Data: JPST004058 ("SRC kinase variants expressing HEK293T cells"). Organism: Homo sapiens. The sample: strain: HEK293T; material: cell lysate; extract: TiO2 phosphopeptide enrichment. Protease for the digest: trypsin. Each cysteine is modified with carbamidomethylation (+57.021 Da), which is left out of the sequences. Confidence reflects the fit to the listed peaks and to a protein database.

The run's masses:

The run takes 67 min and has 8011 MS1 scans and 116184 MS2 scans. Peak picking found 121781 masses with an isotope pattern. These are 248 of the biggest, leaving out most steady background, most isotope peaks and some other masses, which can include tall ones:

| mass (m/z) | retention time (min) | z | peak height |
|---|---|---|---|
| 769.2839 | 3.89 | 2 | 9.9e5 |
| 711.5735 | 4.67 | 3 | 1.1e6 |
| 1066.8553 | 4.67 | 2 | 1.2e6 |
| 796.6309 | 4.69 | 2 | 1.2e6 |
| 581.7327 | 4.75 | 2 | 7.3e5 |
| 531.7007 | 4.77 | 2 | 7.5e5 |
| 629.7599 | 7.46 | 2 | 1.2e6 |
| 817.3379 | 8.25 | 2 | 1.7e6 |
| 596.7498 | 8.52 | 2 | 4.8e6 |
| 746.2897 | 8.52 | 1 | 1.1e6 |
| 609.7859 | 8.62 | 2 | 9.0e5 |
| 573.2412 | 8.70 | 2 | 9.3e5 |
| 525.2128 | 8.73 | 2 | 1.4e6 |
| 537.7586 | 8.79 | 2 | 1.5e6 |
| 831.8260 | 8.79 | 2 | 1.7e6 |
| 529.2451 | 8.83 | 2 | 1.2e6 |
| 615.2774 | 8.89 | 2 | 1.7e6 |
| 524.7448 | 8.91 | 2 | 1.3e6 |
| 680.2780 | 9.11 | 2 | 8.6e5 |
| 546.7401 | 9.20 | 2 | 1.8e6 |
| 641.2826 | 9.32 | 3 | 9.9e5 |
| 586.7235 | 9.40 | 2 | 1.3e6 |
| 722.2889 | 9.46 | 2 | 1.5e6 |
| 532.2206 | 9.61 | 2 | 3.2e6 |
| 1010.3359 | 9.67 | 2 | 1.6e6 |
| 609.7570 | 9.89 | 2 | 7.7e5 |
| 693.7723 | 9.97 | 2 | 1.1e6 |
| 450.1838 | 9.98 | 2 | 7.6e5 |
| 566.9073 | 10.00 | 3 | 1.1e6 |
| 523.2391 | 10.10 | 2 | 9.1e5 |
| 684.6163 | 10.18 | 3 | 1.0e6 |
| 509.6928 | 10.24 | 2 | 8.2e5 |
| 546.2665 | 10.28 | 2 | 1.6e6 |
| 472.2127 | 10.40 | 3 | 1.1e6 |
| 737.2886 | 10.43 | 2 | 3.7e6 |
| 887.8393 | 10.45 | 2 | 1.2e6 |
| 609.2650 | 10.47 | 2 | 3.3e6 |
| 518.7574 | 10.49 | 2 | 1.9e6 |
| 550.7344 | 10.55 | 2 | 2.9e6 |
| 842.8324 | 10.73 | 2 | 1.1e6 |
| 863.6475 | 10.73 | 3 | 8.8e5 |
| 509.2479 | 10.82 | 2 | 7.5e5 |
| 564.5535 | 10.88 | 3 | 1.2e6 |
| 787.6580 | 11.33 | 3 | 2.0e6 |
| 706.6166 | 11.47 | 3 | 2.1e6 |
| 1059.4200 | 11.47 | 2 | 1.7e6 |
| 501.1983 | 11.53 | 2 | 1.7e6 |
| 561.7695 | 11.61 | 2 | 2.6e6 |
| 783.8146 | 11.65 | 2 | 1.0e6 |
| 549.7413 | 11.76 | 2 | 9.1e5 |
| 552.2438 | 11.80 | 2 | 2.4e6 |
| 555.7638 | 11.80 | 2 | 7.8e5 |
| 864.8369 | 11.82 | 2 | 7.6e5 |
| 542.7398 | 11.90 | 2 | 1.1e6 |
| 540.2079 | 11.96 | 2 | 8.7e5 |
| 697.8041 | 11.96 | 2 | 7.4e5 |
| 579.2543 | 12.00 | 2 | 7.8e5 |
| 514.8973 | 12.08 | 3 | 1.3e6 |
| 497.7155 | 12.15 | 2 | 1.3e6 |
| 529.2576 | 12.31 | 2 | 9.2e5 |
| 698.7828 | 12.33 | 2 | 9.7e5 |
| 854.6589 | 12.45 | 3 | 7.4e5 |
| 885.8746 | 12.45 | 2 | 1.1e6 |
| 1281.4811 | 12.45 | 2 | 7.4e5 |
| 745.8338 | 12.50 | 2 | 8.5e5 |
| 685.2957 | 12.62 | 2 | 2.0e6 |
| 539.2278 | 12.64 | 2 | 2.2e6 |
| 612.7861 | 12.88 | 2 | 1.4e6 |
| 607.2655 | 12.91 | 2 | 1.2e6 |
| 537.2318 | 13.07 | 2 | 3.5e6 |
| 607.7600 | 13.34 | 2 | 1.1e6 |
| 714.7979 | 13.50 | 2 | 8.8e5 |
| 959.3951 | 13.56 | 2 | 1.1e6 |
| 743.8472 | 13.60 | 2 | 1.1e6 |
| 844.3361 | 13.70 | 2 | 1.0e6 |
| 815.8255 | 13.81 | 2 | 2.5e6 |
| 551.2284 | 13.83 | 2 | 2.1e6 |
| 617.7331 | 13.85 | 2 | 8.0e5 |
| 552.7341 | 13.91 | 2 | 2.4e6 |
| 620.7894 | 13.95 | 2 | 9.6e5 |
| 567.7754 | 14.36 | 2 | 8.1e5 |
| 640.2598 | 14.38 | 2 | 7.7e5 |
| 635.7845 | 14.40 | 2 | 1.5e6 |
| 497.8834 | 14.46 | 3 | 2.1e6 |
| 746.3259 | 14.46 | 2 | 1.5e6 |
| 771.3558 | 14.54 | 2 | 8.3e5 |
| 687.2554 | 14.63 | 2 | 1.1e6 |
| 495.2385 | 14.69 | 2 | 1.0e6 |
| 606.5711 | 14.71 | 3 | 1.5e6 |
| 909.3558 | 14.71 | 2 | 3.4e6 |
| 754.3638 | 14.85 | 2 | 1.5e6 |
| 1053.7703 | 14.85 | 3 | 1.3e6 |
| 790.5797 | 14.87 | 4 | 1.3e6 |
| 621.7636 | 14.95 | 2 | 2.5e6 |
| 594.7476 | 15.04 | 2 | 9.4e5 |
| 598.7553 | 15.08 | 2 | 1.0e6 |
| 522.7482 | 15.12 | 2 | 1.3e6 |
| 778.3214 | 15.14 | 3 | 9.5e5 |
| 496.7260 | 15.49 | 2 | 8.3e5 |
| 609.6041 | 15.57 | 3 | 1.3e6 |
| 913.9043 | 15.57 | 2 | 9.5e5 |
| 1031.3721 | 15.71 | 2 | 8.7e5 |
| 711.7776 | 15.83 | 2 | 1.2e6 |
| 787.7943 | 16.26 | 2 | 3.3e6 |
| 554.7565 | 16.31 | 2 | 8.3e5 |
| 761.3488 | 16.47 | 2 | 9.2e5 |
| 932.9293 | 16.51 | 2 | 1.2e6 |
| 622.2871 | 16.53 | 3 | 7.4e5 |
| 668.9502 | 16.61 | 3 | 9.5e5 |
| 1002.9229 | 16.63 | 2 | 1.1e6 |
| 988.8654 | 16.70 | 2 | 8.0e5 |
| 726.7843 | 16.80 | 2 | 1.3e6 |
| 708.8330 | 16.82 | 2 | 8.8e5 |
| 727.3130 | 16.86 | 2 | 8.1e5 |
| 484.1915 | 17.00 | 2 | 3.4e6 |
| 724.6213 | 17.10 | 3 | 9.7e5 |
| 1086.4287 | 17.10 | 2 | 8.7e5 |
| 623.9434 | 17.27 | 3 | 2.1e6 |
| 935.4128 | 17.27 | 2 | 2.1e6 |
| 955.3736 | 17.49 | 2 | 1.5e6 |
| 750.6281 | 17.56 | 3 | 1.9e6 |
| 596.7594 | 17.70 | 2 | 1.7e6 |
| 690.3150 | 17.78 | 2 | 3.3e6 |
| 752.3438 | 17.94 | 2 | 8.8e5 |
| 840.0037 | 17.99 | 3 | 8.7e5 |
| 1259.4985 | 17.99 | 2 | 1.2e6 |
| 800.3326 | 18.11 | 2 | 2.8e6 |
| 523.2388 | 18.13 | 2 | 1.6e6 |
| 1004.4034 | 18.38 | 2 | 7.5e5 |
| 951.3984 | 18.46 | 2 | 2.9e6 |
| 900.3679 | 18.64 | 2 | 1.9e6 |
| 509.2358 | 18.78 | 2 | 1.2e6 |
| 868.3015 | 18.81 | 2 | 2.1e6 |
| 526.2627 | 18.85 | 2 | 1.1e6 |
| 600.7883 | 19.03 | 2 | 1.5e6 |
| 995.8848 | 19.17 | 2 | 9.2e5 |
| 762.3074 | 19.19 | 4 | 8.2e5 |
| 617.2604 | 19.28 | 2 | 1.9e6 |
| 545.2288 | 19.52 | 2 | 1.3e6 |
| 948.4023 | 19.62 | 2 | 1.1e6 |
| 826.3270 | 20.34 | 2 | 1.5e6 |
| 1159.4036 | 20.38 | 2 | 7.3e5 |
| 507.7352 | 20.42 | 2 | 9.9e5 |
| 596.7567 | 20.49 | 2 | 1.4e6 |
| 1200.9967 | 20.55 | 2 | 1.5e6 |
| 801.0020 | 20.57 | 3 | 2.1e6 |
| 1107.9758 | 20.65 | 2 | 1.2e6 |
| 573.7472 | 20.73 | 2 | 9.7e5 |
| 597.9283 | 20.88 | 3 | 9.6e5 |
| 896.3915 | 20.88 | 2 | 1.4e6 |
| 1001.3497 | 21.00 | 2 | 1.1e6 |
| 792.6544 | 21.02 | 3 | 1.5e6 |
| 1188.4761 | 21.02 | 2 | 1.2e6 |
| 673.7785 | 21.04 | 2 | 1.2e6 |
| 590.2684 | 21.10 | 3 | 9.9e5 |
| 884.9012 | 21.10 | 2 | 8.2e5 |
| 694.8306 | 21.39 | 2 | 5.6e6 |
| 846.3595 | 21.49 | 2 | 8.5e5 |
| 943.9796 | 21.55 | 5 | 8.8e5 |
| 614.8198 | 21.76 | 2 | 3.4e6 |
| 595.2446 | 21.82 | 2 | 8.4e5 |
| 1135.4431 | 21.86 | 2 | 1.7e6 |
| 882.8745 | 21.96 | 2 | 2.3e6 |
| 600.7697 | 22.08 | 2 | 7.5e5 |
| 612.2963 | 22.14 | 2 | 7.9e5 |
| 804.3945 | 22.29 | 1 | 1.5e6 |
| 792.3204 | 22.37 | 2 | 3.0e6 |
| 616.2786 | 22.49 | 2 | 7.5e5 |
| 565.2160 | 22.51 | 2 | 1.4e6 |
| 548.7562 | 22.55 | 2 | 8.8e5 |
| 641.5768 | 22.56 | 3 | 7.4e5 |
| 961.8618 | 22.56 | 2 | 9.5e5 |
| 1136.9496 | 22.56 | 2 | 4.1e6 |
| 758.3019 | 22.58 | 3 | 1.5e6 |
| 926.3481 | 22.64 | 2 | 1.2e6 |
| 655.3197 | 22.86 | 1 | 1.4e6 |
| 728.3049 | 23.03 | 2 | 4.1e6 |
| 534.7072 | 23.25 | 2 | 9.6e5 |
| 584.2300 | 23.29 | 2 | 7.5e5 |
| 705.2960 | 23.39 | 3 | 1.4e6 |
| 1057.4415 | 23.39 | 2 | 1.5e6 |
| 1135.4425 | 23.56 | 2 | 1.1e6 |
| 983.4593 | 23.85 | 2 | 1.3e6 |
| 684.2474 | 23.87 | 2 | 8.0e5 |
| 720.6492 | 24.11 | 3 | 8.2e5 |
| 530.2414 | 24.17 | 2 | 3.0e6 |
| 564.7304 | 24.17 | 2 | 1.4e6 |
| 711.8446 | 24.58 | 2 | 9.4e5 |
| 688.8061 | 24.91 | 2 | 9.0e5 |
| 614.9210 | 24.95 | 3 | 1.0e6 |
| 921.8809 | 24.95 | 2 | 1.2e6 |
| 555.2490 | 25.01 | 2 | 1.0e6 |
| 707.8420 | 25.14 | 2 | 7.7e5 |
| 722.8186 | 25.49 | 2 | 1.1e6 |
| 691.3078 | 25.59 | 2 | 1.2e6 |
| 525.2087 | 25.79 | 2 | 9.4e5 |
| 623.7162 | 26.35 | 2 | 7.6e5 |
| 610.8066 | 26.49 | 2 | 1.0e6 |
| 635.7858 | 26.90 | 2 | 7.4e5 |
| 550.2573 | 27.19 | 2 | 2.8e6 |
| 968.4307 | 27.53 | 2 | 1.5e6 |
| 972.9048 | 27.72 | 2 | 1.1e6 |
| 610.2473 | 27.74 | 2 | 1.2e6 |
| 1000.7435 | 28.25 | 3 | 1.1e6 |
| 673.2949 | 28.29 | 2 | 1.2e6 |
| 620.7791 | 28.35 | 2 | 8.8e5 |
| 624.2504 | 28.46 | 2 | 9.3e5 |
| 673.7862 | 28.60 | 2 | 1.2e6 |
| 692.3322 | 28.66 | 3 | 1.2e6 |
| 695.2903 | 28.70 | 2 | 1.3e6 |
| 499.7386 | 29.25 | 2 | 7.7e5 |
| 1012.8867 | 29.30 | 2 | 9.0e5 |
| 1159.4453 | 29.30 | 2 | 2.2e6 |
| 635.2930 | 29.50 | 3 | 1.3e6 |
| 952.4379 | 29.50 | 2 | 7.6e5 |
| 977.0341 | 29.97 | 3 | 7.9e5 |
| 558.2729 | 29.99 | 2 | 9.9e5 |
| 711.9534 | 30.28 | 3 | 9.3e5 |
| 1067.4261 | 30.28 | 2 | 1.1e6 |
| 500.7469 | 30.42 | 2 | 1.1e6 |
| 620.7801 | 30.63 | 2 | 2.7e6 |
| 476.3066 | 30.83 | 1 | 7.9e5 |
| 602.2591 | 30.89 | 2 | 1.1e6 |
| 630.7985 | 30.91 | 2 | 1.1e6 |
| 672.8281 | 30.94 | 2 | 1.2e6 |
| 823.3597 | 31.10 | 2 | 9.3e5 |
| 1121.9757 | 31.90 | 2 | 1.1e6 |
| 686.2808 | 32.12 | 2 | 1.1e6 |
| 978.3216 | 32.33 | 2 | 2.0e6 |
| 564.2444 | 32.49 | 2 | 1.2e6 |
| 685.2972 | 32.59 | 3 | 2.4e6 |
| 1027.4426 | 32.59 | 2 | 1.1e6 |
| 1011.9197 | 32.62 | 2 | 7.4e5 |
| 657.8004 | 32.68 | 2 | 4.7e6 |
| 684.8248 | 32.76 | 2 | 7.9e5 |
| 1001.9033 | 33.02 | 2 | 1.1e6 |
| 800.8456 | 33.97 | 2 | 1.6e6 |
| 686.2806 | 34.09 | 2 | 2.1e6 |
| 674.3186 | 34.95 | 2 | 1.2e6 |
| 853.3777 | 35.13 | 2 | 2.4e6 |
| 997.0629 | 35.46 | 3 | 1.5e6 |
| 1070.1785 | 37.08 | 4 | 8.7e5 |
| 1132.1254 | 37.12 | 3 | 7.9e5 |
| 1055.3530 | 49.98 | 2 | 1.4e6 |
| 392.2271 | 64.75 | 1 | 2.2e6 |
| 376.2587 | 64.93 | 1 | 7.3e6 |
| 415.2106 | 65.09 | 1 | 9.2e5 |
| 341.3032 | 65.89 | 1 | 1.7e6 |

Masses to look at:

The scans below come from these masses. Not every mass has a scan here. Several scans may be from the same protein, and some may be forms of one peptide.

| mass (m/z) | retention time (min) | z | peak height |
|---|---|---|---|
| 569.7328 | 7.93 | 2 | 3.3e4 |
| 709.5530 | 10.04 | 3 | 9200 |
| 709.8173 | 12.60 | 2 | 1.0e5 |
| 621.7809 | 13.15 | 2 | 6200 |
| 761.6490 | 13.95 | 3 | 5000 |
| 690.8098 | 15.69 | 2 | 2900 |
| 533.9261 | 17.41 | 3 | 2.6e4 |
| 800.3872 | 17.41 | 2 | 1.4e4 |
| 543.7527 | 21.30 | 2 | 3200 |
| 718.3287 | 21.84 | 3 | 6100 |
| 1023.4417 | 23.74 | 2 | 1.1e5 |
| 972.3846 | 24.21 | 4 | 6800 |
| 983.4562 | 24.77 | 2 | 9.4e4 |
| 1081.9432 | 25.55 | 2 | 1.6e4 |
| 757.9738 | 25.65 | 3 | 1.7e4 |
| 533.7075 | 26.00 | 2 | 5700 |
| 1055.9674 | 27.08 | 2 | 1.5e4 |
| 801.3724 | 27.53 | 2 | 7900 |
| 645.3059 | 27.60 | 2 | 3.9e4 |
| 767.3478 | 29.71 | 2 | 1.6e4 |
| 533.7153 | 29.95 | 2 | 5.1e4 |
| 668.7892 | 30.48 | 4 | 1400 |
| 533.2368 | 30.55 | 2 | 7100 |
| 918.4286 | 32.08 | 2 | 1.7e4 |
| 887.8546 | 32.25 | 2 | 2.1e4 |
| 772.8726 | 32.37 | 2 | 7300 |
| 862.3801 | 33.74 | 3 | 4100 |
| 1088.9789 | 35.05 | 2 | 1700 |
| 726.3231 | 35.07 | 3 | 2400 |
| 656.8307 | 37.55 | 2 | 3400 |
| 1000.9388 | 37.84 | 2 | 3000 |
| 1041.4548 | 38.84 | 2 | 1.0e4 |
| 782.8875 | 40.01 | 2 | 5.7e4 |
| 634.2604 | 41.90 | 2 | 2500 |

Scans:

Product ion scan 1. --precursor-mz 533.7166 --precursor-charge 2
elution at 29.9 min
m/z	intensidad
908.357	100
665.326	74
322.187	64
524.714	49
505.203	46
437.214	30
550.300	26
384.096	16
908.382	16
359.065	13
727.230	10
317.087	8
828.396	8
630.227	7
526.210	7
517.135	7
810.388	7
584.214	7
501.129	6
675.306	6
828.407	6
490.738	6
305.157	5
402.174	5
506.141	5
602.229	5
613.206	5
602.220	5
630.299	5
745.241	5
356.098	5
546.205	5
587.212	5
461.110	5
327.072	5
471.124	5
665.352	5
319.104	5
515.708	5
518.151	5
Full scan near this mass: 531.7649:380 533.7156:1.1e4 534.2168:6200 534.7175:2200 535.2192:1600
Ranked matches:
1. GTY[Phospho]DLDFR: firm, 99%
Source protein: RNA-binding protein 6 (RBM6, P78332)
What each peak is: y2-NH3 = 305.157 | y2 = 322.187 | internal Y[Phospho]D = 359.065 | b3-H2O = 384.096 | y3 = 437.214 | y7^2 = 505.203 | b4 = 517.135 | parent-H2O^2 = 524.714 | y4 = 550.300 | a5 = 602.220 | b5 = 630.227 | y5 = 665.326 | b6-H2O = 727.230 | b6 = 745.241 | y6 = 908.357

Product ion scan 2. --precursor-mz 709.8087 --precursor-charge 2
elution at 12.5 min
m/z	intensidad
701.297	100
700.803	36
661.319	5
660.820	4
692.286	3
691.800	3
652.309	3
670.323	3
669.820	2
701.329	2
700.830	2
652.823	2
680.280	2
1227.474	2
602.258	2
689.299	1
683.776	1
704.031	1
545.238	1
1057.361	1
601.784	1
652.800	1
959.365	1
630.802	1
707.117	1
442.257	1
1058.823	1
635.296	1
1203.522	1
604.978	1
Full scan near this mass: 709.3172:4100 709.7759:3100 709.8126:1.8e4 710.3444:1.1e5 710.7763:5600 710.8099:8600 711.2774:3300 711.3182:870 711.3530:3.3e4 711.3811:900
Ranked matches:
1. QSNETY[Phospho]RDAVR: good, 90%
Source protein: RNA-binding protein 6 (RBM6, P78332)
What each peak is: y8^2 = 545.238 | y9^2 = 602.258 | parent-H3PO4^2 = 660.820 | parent-H3PO4^2 isotope = 661.319 | parent-H2O^2 = 700.803 | parent-NH3^2 = 701.297 | b7 = 959.365 | b8-NH3 = 1057.361 | y9 = 1203.522 | b10-NH3 = 1227.474

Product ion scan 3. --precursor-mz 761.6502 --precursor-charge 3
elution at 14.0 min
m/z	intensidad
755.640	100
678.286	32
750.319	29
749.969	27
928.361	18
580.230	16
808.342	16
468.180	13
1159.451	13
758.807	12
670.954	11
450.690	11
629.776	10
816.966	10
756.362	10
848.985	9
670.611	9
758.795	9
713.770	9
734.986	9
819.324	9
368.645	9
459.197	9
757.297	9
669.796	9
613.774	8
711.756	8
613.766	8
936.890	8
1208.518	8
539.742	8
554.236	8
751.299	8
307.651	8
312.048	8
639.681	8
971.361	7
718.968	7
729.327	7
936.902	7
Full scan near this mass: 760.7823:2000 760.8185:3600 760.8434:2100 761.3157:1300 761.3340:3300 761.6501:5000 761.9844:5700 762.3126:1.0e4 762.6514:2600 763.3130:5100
Ranked matches:
1. ESGHGNSVCPVTSNY[Phospho]HSSQR: good, 85%
2. none of these: speculative, 15%
Source protein: Sentrin-specific protease 2 (SENP2, Q9HC62)
What each peak is: y5^2 = 307.651 | b5 = 468.180 | b11-NH3^2 = 554.236 | y9^2 = 580.230 | y10^2 = 629.776 | y17^3 = 670.611 | y11^2 = 678.286 | b8-H2O = 750.319 | b8-NH3 = 751.299 | parent-H2O^3 = 755.640 | b9 = 928.361 | y16^2 = 936.890 | y7 = 971.361 | y9 = 1159.451 | b12-NH3 = 1208.518

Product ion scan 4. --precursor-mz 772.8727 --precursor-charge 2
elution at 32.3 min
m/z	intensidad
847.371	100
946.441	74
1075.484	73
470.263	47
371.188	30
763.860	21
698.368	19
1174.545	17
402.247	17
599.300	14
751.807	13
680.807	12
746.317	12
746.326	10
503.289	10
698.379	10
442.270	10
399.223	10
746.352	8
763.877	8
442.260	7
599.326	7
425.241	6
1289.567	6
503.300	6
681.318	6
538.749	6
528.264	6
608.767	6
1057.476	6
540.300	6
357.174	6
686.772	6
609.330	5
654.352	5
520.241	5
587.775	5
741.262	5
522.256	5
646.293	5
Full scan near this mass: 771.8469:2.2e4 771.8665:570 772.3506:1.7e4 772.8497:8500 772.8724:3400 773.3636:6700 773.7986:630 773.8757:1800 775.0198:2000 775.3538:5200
Ranked matches:
1. ALADVEVTY[Phospho]TVQR: firm, 99%
Source protein: Thimet oligopeptidase (THOP1, P52888)
What each peak is: b4 = 371.188 | internal LADV = 399.223 | y3 = 402.247 | b5 = 470.263 | y4 = 503.289 | y9^2 = 587.775 | b6 = 599.300 | y11^2 = 680.807 | b7 = 698.368 | y5 = 746.326 | parent-H2O^2 = 763.860 | y6 = 847.371 | y7 = 946.441 | y8-H2O = 1057.476 | y8 = 1075.484 | y9 = 1174.545 | y10 = 1289.567

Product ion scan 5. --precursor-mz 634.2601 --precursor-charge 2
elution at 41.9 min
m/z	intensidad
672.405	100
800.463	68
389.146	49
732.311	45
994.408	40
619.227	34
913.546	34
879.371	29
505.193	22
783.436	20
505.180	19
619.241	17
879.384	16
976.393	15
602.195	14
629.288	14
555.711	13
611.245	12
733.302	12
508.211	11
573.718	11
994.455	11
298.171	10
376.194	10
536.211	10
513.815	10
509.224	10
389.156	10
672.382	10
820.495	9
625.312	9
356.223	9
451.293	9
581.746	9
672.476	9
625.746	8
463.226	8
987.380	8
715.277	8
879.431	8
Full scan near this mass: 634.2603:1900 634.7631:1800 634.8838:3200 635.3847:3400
Ranked matches:
1. SWDFLNSY[Phospho]R: firm, 99%
Source protein: Rap guanine nucleotide exchange factor 6 (RAPGEF6, Q8TEU7)
What each peak is: b3 = 389.146 | y3 = 505.180 | b4 = 536.211 | y8-H2O^2 = 581.746 | y4-NH3 = 602.195 | y4 = 619.227 | parent-NH3^2 = 625.746 | y5-NH3 = 715.277 | y5 = 732.311 | y6 = 879.371 | y7-H2O = 976.393 | y7 = 994.408

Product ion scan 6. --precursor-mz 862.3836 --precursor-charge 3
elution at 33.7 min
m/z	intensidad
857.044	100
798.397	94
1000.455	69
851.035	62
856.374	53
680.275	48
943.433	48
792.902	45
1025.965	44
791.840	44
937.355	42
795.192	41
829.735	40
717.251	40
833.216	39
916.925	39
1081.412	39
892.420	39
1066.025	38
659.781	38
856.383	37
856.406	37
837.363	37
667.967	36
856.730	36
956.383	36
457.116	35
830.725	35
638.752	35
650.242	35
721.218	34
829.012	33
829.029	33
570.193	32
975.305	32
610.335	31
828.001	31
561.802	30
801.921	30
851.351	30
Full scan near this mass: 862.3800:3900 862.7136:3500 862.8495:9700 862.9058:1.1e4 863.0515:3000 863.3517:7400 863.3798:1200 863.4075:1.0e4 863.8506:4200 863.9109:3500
Ranked matches:
1. QDDDLNCEPLSPHNIT[Phospho]PEPVSK: tentative, 45%
2. QDDDLNCEPLS[Phospho]PHNITPEPVSK: speculative, 5%
3. QDDDLNCEPLSPHNITPEPVS[Phospho]K: speculative, 5%
4. none of these: tentative, 45%
Source protein: Activating transcription factor 7-interacting protein 1 (ATF7IP, Q6VMQ6), if the peptide is right
What each peak is (best match): b4-NH3 = 457.116 | y14^2 = 798.397 | parent-H3PO4^3 = 829.735 | y7 = 837.363 | parent-H2O^3 = 856.374 | b16-H2O^2 = 956.383

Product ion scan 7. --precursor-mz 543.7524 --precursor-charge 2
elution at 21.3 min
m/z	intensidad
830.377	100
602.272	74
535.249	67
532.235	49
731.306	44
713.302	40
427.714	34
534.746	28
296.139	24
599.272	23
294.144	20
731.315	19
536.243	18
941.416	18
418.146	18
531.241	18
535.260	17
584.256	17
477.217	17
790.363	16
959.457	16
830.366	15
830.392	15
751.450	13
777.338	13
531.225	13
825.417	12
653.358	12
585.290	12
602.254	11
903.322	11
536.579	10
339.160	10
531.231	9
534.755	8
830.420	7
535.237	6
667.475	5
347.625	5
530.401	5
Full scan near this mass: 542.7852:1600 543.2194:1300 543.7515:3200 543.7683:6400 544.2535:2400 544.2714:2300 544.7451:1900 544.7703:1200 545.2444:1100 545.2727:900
Ranked matches:
1. QQVEALY[Phospho]R: firm, 99%
Source protein: Small ribosomal subunit protein uS2m (MRPS2, Q9Y399)
What each peak is: b3-NH3 = 339.160 | y2 = 418.146 | y3 = 531.231 | parent-H2O^2 = 534.746 | parent-NH3^2 = 535.237 | y4-H2O = 584.256 | y4 = 602.272 | y5-H2O = 713.302 | y5 = 731.315 | y6 = 830.377 | y7-NH3 = 941.416

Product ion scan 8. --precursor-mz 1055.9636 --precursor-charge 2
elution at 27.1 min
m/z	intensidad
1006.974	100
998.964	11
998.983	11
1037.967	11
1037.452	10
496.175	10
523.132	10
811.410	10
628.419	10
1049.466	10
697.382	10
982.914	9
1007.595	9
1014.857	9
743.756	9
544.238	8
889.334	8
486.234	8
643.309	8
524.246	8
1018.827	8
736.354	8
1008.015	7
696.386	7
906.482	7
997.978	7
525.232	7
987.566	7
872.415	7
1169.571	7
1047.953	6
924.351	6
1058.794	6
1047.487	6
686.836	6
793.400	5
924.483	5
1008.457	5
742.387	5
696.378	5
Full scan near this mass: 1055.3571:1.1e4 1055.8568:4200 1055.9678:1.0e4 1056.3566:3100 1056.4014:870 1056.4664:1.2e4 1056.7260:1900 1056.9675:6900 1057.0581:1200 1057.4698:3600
Ranked matches:
1. S[Phospho]LSQGSTNSNMLDVQGGAHK: tentative, 55%
2. SLS[Phospho]QGSTNSNMLDVQGGAHK: speculative, 20%
3. SLSQGS[Phospho]TNSNMLDVQGGAHK: speculative, 5%
4. none of these: speculative, 20%
Source protein: Rap guanine nucleotide exchange factor 6 (RAPGEF6, Q8TEU7)
What each peak is (best match): b4 = 496.175 | b7-H3PO4 = 643.309 | y7 = 696.378 | y14^2 = 736.354 | y8-H2O = 793.400 | y8 = 811.410 | y17^2 = 872.415 | y9-H2O = 906.482 | b9-H2O = 924.351 | y9 = 924.483 | b19^2 = 982.914 | parent-H3PO4^2 = 1006.974 | y11 = 1169.571

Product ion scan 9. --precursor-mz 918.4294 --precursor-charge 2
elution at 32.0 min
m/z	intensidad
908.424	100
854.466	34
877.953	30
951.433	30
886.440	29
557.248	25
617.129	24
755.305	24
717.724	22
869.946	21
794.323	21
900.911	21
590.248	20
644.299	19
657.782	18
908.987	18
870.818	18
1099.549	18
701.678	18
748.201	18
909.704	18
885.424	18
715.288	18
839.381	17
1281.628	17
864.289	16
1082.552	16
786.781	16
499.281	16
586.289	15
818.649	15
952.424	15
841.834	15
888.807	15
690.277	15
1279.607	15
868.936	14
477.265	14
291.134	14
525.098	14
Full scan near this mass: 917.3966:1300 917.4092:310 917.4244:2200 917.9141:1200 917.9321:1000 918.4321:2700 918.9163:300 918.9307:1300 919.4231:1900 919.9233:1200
Ranked matches:
1. GQEEISGALPVAS[Phospho]PASSR: tentative, 45%
2. GQEEISGALPVASPASS[Phospho]R: speculative, 20%
3. GQEEISGALPVASPAS[Phospho]SR: speculative, 20%
Source protein: Methionine synthase reductase (MTRR, Q9UBK8)
What each peak is (best match): b5 = 557.248 | y6-H3PO4 = 586.289 | b6 = 644.299 | y7 = 755.305 | b9 = 885.424 | y9 = 951.433 | y13 = 1279.607

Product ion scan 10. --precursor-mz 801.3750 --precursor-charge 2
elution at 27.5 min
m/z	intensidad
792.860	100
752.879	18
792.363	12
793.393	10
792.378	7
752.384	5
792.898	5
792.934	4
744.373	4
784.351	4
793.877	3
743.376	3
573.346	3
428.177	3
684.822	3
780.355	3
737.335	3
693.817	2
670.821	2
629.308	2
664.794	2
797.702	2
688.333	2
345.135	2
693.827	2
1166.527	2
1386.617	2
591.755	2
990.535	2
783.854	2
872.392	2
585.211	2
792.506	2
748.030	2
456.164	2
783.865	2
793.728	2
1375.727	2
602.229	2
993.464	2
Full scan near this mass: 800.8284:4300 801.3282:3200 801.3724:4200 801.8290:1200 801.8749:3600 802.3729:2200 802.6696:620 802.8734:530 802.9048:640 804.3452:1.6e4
Ranked matches:
1. QSEQELAY[Phospho]LERR: good, 90%
Source protein: RNA-binding protein 6 (RBM6, P78332)
What each peak is: b3 = 345.135 | b4-NH3 = 456.164 | y4 = 573.346 | b5-NH3 = 585.211 | y9^2 = 629.308 | y10-H2O^2 = 684.822 | y10^2 = 693.827 | y11^2 = 737.335 | parent-H3PO4^2 = 752.384 | parent-H2O^2 = 792.363 | parent-NH3^2 = 792.860 | y10 = 1386.617

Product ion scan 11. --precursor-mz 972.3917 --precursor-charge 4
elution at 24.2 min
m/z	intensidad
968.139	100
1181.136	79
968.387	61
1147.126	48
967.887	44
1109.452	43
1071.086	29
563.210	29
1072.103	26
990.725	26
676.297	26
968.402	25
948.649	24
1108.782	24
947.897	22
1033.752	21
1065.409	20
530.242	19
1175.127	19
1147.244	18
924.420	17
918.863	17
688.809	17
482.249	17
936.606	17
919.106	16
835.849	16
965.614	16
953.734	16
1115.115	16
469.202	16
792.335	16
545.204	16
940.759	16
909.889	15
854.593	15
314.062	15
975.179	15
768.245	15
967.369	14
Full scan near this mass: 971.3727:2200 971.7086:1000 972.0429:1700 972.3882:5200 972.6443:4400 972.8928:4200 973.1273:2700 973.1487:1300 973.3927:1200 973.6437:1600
Ranked matches:
1. GGTMTDLDEQEDESMETTGKDEDENSTGNKGEQT[Phospho]K: speculative, 15%
2. GGTMTDLDEQEDESMETTGKDEDENS[Phospho]TGNKGEQTK: speculative, 15%
3. GGTMTDLDEQEDES[Phospho]METTGKDEDENSTGNKGEQTK: speculative, 10%
4. GGTMTDLDEQEDESMETTGKDEDENST[Phospho]GNKGEQTK: speculative, 10%
5. none of these: tentative, 50%
Source protein: SWI/SNF complex subunit SMARCC2 (SMARCC2, Q8TAQ2), if the peptide is right
What each peak is (best match): b6-H2O = 545.204 | b6 = 563.210 | b7 = 676.297 | parent-H3PO4^4 = 947.897 | parent-H2O^4 = 967.887 | parent-NH3^4 = 968.139 | parent-NH3^4 isotope = 968.387 | y28^3 = 1071.086 | y29^3 = 1108.782 | y30^3 = 1147.126

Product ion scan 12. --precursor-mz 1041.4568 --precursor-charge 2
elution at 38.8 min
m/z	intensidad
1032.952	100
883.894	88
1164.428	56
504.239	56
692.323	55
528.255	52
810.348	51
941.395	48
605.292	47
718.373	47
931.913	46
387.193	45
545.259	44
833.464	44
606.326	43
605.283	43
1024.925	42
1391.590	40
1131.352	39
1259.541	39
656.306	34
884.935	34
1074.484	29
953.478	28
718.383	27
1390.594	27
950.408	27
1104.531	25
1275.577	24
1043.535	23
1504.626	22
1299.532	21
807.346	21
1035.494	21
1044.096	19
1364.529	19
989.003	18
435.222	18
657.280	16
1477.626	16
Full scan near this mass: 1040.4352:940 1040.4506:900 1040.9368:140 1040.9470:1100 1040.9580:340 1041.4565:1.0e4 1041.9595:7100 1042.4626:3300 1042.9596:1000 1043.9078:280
Ranked matches:
1. TVDFTQDSNY[Phospho]LLTGGQDK: firm, 98%
Source protein: Serine-threonine kinase receptor-associated protein (STRAP, Q9Y3F4)
What each peak is: y5 = 504.239 | y6 = 605.292 | b6 = 692.323 | y7 = 718.373 | b7 = 807.346 | y14^2 = 810.348 | y15^2 = 883.894 | y16^2 = 941.395 | parent-NH3^2 = 1032.952 | y9 = 1074.484 | y11 = 1275.577 | b11 = 1364.529 | y12 = 1390.594 | y12 isotope = 1391.590 | b12 = 1477.626

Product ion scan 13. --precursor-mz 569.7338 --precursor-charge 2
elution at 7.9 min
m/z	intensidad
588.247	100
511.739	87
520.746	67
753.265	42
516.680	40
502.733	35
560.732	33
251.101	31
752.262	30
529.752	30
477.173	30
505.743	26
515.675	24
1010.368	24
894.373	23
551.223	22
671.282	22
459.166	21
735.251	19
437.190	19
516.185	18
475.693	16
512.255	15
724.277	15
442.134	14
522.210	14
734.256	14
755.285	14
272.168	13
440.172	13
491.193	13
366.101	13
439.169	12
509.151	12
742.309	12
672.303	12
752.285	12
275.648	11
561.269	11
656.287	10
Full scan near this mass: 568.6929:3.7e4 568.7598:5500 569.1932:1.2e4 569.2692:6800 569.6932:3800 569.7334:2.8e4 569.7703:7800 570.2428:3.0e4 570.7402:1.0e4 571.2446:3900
Ranked matches:
1. KGPST[Phospho]PY[Phospho]TK: fair, 65%
2. KGPS[Phospho]TPY[Phospho]TK: speculative, 30%
Source protein: SWI/SNF complex subunit SMARCC2 (SMARCC2, Q8TAQ2)
What each peak is (best match): y7^2 = 477.173 | y3 = 491.193 | parent-H3PO4^2 = 520.746 | b5 = 551.223 | parent-H2O^2 = 560.732 | y4 = 588.247 | y5-H3PO4 = 671.282 | b8-H3PO4 = 894.373 | y8 = 1010.368

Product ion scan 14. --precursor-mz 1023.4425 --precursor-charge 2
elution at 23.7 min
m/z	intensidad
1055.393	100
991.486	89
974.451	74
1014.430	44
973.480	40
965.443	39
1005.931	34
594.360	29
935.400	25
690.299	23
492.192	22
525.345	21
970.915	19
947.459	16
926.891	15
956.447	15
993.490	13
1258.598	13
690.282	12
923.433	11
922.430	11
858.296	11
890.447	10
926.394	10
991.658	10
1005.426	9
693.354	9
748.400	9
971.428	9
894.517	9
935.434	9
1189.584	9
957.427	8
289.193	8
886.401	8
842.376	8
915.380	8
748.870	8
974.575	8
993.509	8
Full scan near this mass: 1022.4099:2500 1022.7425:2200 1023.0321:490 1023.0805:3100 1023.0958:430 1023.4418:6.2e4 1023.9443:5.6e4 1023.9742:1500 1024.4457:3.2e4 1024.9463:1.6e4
Ranked matches:
1. KPVTVS[Phospho]PTTPTS[Phospho]PTEGEAS: good, 95%
Source protein: Cytoplasmic dynein 1 light intermediate chain 1 (DYNC1LI1, Q9Y6G9)
What each peak is: y5 = 492.192 | b5 = 525.345 | b6-H3PO4 = 594.360 | y7 = 690.299 | b15^2 = 842.376 | b17-H3PO4^2 = 886.401 | b8 = 890.447 | b17-H2O^2 = 926.394 | b17-NH3^2 = 926.891 | b17^2 = 935.400 | y10-H3PO4 = 957.427 | b18^2 = 970.915 | b9-H2O = 973.480 | parent-H3PO4^2 = 974.451 | b9 = 991.486 | parent-H2O^2 = 1014.430 | y10 = 1055.393 | b11 = 1189.584 | b12-H3PO4 = 1258.598

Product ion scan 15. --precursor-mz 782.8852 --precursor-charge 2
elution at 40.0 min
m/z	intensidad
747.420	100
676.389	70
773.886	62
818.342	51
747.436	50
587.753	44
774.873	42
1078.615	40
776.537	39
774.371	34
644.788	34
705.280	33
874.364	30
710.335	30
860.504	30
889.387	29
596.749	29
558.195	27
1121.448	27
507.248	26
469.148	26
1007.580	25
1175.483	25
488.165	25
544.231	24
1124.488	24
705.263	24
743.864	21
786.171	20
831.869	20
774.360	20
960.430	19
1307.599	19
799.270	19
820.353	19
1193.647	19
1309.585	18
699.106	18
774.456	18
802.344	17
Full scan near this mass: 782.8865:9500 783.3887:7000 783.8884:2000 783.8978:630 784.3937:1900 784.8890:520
Ranked matches:
1. KY[Phospho]DAFLASESLIK: firm, 99%
Source protein: Large ribosomal subunit protein uL1 (RPL10A, P62906)
What each peak is: b3-H2O = 469.148 | b9-H2O^2 = 544.231 | b4 = 558.195 | b10-H2O^2 = 587.753 | b10^2 = 596.749 | b11-NH3^2 = 644.788 | y6 = 676.389 | b5 = 705.263 | y12-NH3^2 = 710.335 | y7 = 747.420 | parent-H2O^2 = 773.886 | parent-NH3^2 = 774.371 | parent-NH3^2 isotope = 774.873 | b6 = 818.342 | y8 = 860.504 | b7 = 889.387 | y9 = 1007.580 | y10 = 1078.615 | b10-NH3 = 1175.483 | y11 = 1193.647

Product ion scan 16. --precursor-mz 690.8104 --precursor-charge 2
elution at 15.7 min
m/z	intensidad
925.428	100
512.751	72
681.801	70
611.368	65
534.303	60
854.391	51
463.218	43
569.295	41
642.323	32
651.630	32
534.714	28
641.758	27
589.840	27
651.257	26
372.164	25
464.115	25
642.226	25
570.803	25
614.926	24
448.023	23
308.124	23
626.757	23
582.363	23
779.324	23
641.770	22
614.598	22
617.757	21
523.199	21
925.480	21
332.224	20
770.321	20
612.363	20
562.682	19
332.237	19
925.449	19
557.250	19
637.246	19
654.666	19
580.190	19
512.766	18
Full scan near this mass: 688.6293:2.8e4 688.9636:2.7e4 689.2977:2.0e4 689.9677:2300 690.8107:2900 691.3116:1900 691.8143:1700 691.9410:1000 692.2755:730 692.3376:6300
Ranked matches:
1. Y[Phospho]IVAY[Phospho]HAAGKK: firm, 99%
Source protein: Pseudouridylate synthase 7 homolog (PUS7, Q96PZ0)
What each peak is: y8^2 = 463.218 | y9^2 = 512.751 | y10^2 = 569.295 | y6 = 611.368 | b10^2 = 617.757 | parent-H2O^2 = 681.801 | y7 = 854.391 | y8 = 925.428

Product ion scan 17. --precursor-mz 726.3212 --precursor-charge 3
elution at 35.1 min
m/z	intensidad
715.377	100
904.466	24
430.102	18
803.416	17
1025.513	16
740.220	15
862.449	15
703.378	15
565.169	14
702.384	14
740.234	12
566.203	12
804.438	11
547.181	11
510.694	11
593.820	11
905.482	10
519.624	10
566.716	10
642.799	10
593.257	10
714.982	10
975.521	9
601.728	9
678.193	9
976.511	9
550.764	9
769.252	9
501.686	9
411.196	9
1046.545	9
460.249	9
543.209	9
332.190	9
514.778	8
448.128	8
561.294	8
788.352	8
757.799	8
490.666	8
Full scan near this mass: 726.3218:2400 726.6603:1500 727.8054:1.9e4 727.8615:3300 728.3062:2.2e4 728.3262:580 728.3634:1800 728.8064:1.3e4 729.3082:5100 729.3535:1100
Ranked matches:
1. GPNAAY[Phospho]DFSQAATTGELAANK: good, 90%
Source protein: Melanoma-associated antigen D1 (MAGED1, Q9Y5V3)
What each peak is: y3 = 332.190 | b5 = 411.196 | internal AY[Phospho]D = 430.102 | y11-H2O^2 = 514.778 | y7 = 702.384 | b7 = 769.252 | y8 = 803.416 | y9 = 904.466 | y10 = 975.521 | y11 = 1046.545

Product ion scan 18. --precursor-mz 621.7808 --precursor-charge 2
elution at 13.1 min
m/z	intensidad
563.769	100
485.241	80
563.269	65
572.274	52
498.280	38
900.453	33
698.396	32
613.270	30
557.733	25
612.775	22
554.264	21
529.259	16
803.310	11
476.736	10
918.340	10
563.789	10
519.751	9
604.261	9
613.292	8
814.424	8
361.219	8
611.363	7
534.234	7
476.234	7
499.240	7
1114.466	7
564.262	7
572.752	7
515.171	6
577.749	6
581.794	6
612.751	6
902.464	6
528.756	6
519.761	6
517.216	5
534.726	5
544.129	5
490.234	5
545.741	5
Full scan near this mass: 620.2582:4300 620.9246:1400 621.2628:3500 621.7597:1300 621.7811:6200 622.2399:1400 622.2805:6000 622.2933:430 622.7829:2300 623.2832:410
Ranked matches:
1. KPVDGDNY[Phospho]VR: firm, 99%
Source protein: Rapamycin-insensitive companion of mTOR (RICTOR, Q6R327)
What each peak is: y3 = 517.216 | b9^2 = 534.726 | y9^2 = 557.733 | parent-H2O^2 = 612.775 | parent-NH3^2 = 613.270 | y6 = 803.310 | y7 = 918.340 | y9 = 1114.466

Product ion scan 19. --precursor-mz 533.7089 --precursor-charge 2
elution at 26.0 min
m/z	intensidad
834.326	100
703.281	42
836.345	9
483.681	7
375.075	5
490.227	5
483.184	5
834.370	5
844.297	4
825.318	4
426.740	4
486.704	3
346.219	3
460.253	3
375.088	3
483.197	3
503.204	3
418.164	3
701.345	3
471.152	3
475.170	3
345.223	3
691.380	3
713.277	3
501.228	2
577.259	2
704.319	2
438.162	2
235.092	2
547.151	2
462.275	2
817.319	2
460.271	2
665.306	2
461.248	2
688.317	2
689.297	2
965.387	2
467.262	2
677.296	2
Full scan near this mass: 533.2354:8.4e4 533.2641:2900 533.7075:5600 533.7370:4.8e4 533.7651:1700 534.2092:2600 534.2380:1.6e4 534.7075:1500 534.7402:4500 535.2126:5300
Ranked matches:
1. TMMY[Phospho]DGIR: firm, 99%
Source protein: RalA-binding protein 1 (RALBP1, Q15311)
What each peak is: y3 = 345.223 | internal MY[Phospho] = 375.075 | y4 = 460.253 | y7^2 = 483.184 | y5 = 703.281 | y6 = 834.326

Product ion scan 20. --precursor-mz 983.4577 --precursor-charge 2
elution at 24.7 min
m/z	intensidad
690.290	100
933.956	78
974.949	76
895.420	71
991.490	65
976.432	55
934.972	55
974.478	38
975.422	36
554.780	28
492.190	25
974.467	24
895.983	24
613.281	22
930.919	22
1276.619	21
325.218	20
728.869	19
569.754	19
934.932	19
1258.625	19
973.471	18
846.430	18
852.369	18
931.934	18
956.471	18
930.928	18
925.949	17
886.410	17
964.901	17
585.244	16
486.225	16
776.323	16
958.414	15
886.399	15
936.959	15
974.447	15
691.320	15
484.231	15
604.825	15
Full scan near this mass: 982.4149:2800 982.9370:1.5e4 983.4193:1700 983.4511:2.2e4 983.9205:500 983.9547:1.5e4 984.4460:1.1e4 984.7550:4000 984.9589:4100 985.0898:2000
Compared with scan 14, this peptide measures about 79.97 Da lighter. Recurring here: that scan's b9, y5 and y7. Moved by the same mass, divided by the ion's charge: that scan's b17^2 to 895.420, b18^2 to 930.928, y10 to 975.422.
Ranked matches:
1. KPVTVS[Phospho]PTTPTSPTEGEAS: fair, 75%
2. KPVTVSPTT[Phospho]PTSPTEGEAS: speculative, 5%
3. none of these: speculative, 20%
Source protein: Cytoplasmic dynein 1 light intermediate chain 1 (DYNC1LI1, Q9Y6G9), if the peptide is right
What each peak is (best match): b3 = 325.218 | y5 = 492.190 | internal PTSPTE = 613.281 | y7 = 690.290 | b14-H2O^2 = 728.869 | b17-H3PO4^2 = 846.430 | b17-H2O^2 = 886.410 | b17^2 = 895.420 | b18^2 = 930.928 | b9-H2O = 973.471 | parent-H2O^2 = 974.447 | b9-NH3 = 974.467 | parent-NH3^2 = 974.949 | y10 = 975.422 | b9 = 991.490 | b12-H2O = 1258.625 | b12 = 1276.619

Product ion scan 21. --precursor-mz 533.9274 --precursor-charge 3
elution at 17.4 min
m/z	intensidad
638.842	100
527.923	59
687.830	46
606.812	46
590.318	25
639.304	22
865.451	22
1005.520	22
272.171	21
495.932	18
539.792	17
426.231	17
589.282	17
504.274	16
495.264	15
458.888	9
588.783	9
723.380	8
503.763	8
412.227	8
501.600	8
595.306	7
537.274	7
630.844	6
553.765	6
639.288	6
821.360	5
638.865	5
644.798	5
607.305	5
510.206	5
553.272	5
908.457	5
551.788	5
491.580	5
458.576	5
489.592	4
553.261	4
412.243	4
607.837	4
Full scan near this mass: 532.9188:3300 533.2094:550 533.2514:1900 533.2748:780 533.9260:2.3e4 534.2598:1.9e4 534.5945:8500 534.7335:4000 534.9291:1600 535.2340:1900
Ranked matches:
1. QPPTAAGRPVDAS[Phospho]PR: firm, 99%
Source protein: Cytoplasmic dynein 1 light intermediate chain 1 (DYNC1LI1, Q9Y6G9)
What each peak is: y2 = 272.171 | y4-H3PO4 = 412.227 | y13^3 = 458.888 | y10-H3PO4^2 = 504.274 | y4 = 510.206 | parent-H2O^3 = 527.923 | b11-NH3^2 = 537.274 | y11-H3PO4^2 = 539.792 | y10^2 = 553.261 | y10^2 isotope = 553.765 | y11^2 = 588.783 | y12-H3PO4^2 = 590.318 | y13-H3PO4^2 = 638.842 | y12^2 = 639.304 | y13^2 = 687.830 | y7-H3PO4 = 723.380 | y7 = 821.360

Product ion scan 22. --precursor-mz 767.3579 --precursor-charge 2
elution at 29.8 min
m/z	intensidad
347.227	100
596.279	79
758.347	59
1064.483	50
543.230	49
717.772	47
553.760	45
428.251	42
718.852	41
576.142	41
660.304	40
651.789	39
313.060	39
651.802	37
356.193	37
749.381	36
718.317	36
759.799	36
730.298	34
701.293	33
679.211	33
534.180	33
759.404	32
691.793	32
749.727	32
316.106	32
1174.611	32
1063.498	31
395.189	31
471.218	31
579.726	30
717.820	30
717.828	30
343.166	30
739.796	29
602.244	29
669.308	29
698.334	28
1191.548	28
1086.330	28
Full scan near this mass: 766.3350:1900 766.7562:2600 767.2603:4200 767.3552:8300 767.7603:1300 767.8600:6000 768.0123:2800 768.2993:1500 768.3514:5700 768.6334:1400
Ranked matches:
1. VDQQSCY[Phospho]IIISK: tentative, 55%
2. VDQQS[Phospho]CYIIISK: speculative, 35%
Source protein: Rap guanine nucleotide exchange factor 6 (RAPGEF6, Q8TEU7)
What each peak is (best match): b3 = 343.166 | y3 = 347.227 | b4 = 471.218 | y9^2 = 596.279 | y10-NH3^2 = 651.789 | y10^2 = 660.304 | y11^2 = 717.820 | y11^2 isotope = 718.317 | parent-H2O^2 = 758.347 | y8 = 1063.498 | y9 = 1191.548

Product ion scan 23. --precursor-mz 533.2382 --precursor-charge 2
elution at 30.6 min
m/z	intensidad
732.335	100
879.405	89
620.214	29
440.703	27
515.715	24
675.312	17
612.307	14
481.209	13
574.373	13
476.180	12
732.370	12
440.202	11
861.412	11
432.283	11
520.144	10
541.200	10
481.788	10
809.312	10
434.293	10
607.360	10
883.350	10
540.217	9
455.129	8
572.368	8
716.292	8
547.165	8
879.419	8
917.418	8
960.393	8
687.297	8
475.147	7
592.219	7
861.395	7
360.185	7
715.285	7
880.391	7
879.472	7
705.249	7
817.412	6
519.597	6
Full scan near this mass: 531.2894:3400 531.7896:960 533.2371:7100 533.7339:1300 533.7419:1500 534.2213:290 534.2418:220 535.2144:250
Ranked matches:
1. DAFGY[Phospho]ATLK: firm, 99%
Source protein: Rapamycin-insensitive companion of mTOR (RICTOR, Q6R327)
What each peak is: y4 = 432.283 | y7^2 = 440.202 | y5 = 675.312 | y6 = 732.335 | y7-H2O = 861.395 | y7 = 879.405

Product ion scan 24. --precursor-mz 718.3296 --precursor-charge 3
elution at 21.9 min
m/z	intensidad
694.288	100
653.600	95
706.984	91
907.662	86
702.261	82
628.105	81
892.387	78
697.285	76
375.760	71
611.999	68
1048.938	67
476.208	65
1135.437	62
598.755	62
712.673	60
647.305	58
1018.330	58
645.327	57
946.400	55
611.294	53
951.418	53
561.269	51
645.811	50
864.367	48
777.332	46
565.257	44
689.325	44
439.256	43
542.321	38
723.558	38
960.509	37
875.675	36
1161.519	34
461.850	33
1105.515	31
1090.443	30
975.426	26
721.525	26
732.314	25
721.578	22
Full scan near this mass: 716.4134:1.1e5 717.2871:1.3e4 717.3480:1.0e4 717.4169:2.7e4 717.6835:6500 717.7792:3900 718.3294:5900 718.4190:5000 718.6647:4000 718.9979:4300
Ranked matches:
1. KGTGLGY[Phospho]GHPGLASSEEAEGR: good, 90%
Source protein: RNA-binding protein 6 (RBM6, P78332)
What each peak is: b9^2 = 476.208 | y5 = 561.269 | y7 = 777.332 | y8 = 864.367 | b9 = 951.418 | y19-H2O^2 = 975.426 | y11 = 1105.515

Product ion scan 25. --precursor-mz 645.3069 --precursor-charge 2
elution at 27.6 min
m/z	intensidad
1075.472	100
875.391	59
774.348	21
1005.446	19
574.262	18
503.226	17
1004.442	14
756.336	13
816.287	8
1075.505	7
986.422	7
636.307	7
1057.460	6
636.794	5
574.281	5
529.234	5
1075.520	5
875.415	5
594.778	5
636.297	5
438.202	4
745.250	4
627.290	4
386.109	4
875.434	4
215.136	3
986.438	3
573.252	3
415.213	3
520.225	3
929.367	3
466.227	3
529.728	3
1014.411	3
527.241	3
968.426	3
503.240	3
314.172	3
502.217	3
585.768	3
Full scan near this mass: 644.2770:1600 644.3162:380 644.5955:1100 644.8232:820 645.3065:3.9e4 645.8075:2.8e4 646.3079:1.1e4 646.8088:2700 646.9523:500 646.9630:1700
Ranked matches:
1. TIAETEAAY[Phospho]LK: firm, 99%
Source protein: Microtubule nucleation factor SSNA1 (SSNA1, O43805)
What each peak is: b2 = 215.136 | internal IAE = 314.172 | internal AAY[Phospho] = 386.109 | b4 = 415.213 | y7^2 = 438.202 | y3 = 503.226 | y9-H2O^2 = 529.234 | y9-NH3^2 = 529.728 | y4 = 574.262 | y10-H2O^2 = 585.768 | y10^2 = 594.778 | b6-H2O = 627.290 | parent-H2O^2 = 636.297 | parent-NH3^2 = 636.794 | y6-H2O = 756.336 | y6 = 774.348 | y7 = 875.391 | y8-H2O = 986.422 | y8 = 1004.442 | y9-H2O = 1057.460 | y9 = 1075.472

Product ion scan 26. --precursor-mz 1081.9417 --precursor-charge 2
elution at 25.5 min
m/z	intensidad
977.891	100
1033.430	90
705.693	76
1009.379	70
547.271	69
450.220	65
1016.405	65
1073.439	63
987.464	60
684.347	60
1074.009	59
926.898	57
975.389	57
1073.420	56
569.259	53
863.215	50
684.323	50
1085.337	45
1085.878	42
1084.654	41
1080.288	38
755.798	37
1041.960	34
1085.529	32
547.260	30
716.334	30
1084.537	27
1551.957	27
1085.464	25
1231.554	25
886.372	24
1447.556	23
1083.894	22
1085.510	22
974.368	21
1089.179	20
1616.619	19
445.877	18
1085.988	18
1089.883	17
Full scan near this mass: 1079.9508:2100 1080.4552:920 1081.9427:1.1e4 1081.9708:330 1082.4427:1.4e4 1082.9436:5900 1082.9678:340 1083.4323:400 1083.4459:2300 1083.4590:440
Ranked matches:
1. NPEVEFCGY[Phospho]TTTHPSESK: fair, 80%
2. none of these: speculative, 20%
Source protein: DNA-directed RNA polymerases I and III subunit RPAC2 (POLR1D, P0DPB6), if the peptide is right
What each peak is: y4 = 450.220 | y5 = 547.271 | b5 = 569.259 | y6 = 684.323 | b6 = 716.334 | y9 = 987.464 | y17-NH3^2 = 1016.405 | parent-NH3^2 = 1073.420 | y12 = 1447.556 | b13 = 1616.619

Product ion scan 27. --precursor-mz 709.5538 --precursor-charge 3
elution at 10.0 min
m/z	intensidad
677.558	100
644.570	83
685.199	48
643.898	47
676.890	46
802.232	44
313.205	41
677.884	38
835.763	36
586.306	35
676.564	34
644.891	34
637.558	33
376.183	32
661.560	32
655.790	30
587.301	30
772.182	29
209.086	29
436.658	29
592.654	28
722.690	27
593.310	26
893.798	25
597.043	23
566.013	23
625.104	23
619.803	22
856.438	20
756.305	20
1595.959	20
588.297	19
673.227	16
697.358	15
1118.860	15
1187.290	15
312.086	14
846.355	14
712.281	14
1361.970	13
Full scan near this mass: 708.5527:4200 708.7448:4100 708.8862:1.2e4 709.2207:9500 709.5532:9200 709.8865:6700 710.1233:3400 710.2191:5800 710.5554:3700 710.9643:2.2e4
Ranked matches: no confident match

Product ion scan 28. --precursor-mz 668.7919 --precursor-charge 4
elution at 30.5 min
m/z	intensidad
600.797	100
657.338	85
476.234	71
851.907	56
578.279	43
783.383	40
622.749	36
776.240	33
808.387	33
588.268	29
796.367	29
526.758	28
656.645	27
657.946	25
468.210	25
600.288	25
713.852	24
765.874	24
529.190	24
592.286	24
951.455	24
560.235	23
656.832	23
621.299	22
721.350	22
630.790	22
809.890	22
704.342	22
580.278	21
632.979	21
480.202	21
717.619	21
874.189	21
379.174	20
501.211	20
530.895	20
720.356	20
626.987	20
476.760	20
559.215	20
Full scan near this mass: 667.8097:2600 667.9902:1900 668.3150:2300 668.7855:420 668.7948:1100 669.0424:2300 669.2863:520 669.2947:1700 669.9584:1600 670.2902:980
Ranked matches:
1. TSS[Phospho]PRS[Phospho]PPSSSEIFTPAHEENVR: tentative, 45%
2. TS[Phospho]S[Phospho]PRSPPSSSEIFTPAHEENVR: speculative, 15%
3. TS[Phospho]SPRS[Phospho]PPSSSEIFTPAHEENVR: speculative, 15%
4. none of these: speculative, 25%
Source protein: Mapk-regulated corepressor-interacting protein 1 (MCRIP1, C9JLW8), if the peptide is right
What each peak is (best match): y8^2 = 476.234 | b9-H3PO4^2 = 480.202 | y9^2 = 526.758 | b9^2 = 529.190 | y10^2 = 600.288 | y17^3 = 632.979 | y11^2 = 656.832 | y12^2 = 721.350 | b6 = 776.240 | y6 = 783.383 | y14^2 = 808.387 | y15^2 = 851.907 | y8 = 951.455

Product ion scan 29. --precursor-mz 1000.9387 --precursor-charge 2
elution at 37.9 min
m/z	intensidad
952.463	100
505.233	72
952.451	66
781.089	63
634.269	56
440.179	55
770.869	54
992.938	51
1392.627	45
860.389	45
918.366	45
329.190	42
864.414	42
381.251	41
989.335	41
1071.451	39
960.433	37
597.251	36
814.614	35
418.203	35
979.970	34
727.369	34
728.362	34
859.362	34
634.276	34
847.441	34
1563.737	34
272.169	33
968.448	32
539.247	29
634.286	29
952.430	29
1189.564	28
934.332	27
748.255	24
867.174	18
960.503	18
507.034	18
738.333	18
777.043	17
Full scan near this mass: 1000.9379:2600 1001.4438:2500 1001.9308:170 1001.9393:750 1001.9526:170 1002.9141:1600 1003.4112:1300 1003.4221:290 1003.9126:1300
Ranked matches:
1. VDSLVSLS[Phospho]EEDLESDQR: speculative, 25%
2. VDSLVS[Phospho]LSEEDLESDQR: speculative, 20%
3. VDS[Phospho]LVSLSEEDLESDQR: speculative, 10%
4. none of these: tentative, 45%
Source protein: A-kinase anchor protein 13 (AKAP13, Q12802), if the peptide is right
What each peak is (best match): y3 = 418.203 | y4 = 505.233 | y5 = 634.276

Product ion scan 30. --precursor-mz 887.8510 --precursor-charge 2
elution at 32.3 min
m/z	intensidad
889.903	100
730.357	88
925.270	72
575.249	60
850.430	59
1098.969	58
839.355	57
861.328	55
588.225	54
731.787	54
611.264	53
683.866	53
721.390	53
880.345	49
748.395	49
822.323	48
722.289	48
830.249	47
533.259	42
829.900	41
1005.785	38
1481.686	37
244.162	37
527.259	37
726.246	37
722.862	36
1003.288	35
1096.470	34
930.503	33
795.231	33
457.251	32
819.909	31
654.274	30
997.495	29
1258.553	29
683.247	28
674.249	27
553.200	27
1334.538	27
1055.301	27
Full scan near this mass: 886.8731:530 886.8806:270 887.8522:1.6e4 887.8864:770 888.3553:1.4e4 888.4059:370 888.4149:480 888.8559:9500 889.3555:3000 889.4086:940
Ranked matches:
1. YMEEEY[Phospho]EAEFQVK: good, 90%
Source protein: Activating transcription factor 7-interacting protein 1 (ATF7IP, Q6VMQ6)
What each peak is: b4 = 553.200 | y6 = 721.390 | y11-H2O^2 = 731.787 | y7 = 850.430 | b6 = 925.270 | y10-NH3 = 1334.538

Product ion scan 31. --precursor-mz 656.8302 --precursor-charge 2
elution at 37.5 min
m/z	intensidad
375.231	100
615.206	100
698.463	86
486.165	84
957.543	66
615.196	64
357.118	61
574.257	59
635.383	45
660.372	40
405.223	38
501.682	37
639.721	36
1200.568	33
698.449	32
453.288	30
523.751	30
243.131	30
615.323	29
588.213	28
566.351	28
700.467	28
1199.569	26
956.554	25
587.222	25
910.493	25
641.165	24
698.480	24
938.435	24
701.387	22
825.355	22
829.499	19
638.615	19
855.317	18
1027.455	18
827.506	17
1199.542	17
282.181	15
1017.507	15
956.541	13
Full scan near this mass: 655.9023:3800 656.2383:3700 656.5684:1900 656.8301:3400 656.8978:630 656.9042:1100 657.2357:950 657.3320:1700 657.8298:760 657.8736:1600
Ranked matches:
1. IY[Phospho]EEPIILSR: firm, 99%
Source protein: DNA repair and recombination protein RAD54B (RAD54B, Q9Y620)
What each peak is: b2 = 357.118 | y3 = 375.231 | b3 = 486.165 | b4 = 615.206 | y6 = 698.449 | b6 = 825.355 | y7 = 827.506 | b7 = 938.435 | y8 = 956.541 | y9 = 1199.569 | y9 isotope = 1200.568

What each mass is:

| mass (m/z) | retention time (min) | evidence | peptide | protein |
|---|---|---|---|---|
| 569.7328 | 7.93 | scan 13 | KGPST[Phospho]PY[Phospho]TK (site uncertain) | SMARCC2 |
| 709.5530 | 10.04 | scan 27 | unknown | - |
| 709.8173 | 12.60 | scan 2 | QSNETY[Phospho]RDAVR | RBM6 |
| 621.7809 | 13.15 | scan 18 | KPVDGDNY[Phospho]VR | RICTOR |
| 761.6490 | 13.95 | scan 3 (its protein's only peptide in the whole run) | ESGHGNSVCPVTSNY[Phospho]HSSQR | SENP2 (rests on one peptide) |
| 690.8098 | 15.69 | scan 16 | Y[Phospho]IVAY[Phospho]HAAGKK | PUS7 |
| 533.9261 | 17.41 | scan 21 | QPPTAAGRPVDAS[Phospho]PR | DYNC1LI1 |
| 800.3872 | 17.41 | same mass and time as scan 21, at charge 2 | QPPTAAGRPVDAS[Phospho]PR | DYNC1LI1 |
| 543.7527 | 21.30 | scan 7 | QQVEALY[Phospho]R | MRPS2 |
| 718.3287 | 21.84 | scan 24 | KGTGLGY[Phospho]GHPGLASSEEAEGR | RBM6 |
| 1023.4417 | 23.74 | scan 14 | KPVTVS[Phospho]PTTPTS[Phospho]PTEGEAS | DYNC1LI1 |
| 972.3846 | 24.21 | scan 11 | GGTMTDLDEQEDESMETTGKDEDENSTGNKGEQT[Phospho]K (only a guess) | SMARCC2, if the peptide is right |
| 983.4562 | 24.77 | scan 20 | KPVTVS[Phospho]PTTPTSPTEGEAS (uncertain) | DYNC1LI1, if the peptide is right |
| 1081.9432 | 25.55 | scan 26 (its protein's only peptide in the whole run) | NPEVEFCGY[Phospho]TTTHPSESK (uncertain) | POLR1D, if the peptide is right (rests on one peptide) |
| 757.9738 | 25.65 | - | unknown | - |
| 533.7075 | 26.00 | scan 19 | TMMY[Phospho]DGIR | RALBP1 |
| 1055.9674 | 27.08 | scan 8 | S[Phospho]LSQGSTNSNMLDVQGGAHK (site uncertain) | RAPGEF6 |
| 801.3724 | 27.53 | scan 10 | QSEQELAY[Phospho]LERR | RBM6 |
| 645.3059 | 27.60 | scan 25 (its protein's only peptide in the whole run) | TIAETEAAY[Phospho]LK | SSNA1 (rests on one peptide) |
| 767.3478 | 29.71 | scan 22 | VDQQSCY[Phospho]IIISK (site uncertain) | RAPGEF6 |
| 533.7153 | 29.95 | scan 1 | GTY[Phospho]DLDFR | RBM6 |
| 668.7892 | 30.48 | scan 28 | TSS[Phospho]PRS[Phospho]PPSSSEIFTPAHEENVR (only a guess) | MCRIP1, if the peptide is right |
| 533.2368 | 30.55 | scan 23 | DAFGY[Phospho]ATLK | RICTOR |
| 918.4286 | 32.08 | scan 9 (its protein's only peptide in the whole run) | GQEEISGALPVAS[Phospho]PASSR (site uncertain) | MTRR (rests on one peptide) |
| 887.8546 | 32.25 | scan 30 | YMEEEY[Phospho]EAEFQVK | ATF7IP |
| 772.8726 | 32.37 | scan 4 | ALADVEVTY[Phospho]TVQR | THOP1 |
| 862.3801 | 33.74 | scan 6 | QDDDLNCEPLSPHNIT[Phospho]PEPVSK (only a guess) | ATF7IP, if the peptide is right |
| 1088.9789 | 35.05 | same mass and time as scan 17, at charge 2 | GPNAAY[Phospho]DFSQAATTGELAANK | MAGED1 |
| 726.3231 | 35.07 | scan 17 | GPNAAY[Phospho]DFSQAATTGELAANK | MAGED1 |
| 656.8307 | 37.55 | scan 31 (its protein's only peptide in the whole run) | IY[Phospho]EEPIILSR | RAD54B (rests on one peptide) |
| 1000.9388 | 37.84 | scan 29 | VDSLVSLS[Phospho]EEDLESDQR (only a guess) | AKAP13, if the peptide is right |
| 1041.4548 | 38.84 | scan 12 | TVDFTQDSNY[Phospho]LLTGGQDK | STRAP |
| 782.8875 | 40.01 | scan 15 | KY[Phospho]DAFLASESLIK | RPL10A |
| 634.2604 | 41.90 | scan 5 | SWDFLNSY[Phospho]R | RAPGEF6 |

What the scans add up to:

- Scans 1, 2, 10 and 24: 4 peptides of RNA-binding protein 6 (RBM6, P78332). These scans cover residues 179-186, 992-1003, 1066-1086 and 1102-1112 of its 1123 residues.
- Scans 5, 8 and 22: 3 peptides of Rap guanine nucleotide exchange factor 6 (RAPGEF6, Q8TEU7). These scans cover residues 758-769, 1068-1087 and 1384-1392 of its 1601 residues.
- Scans 14 and 21: 2 peptides of Cytoplasmic dynein 1 light intermediate chain 1 (DYNC1LI1, Q9Y6G9). These scans cover residues 386-400 and 505-523 of its 523 residues. Scan 20 may belong here too.
- Scans 18 and 23: 2 peptides of Rapamycin-insensitive companion of mTOR (RICTOR, Q6R327). These scans cover residues 856-865 and 1326-1334 of its 1708 residues.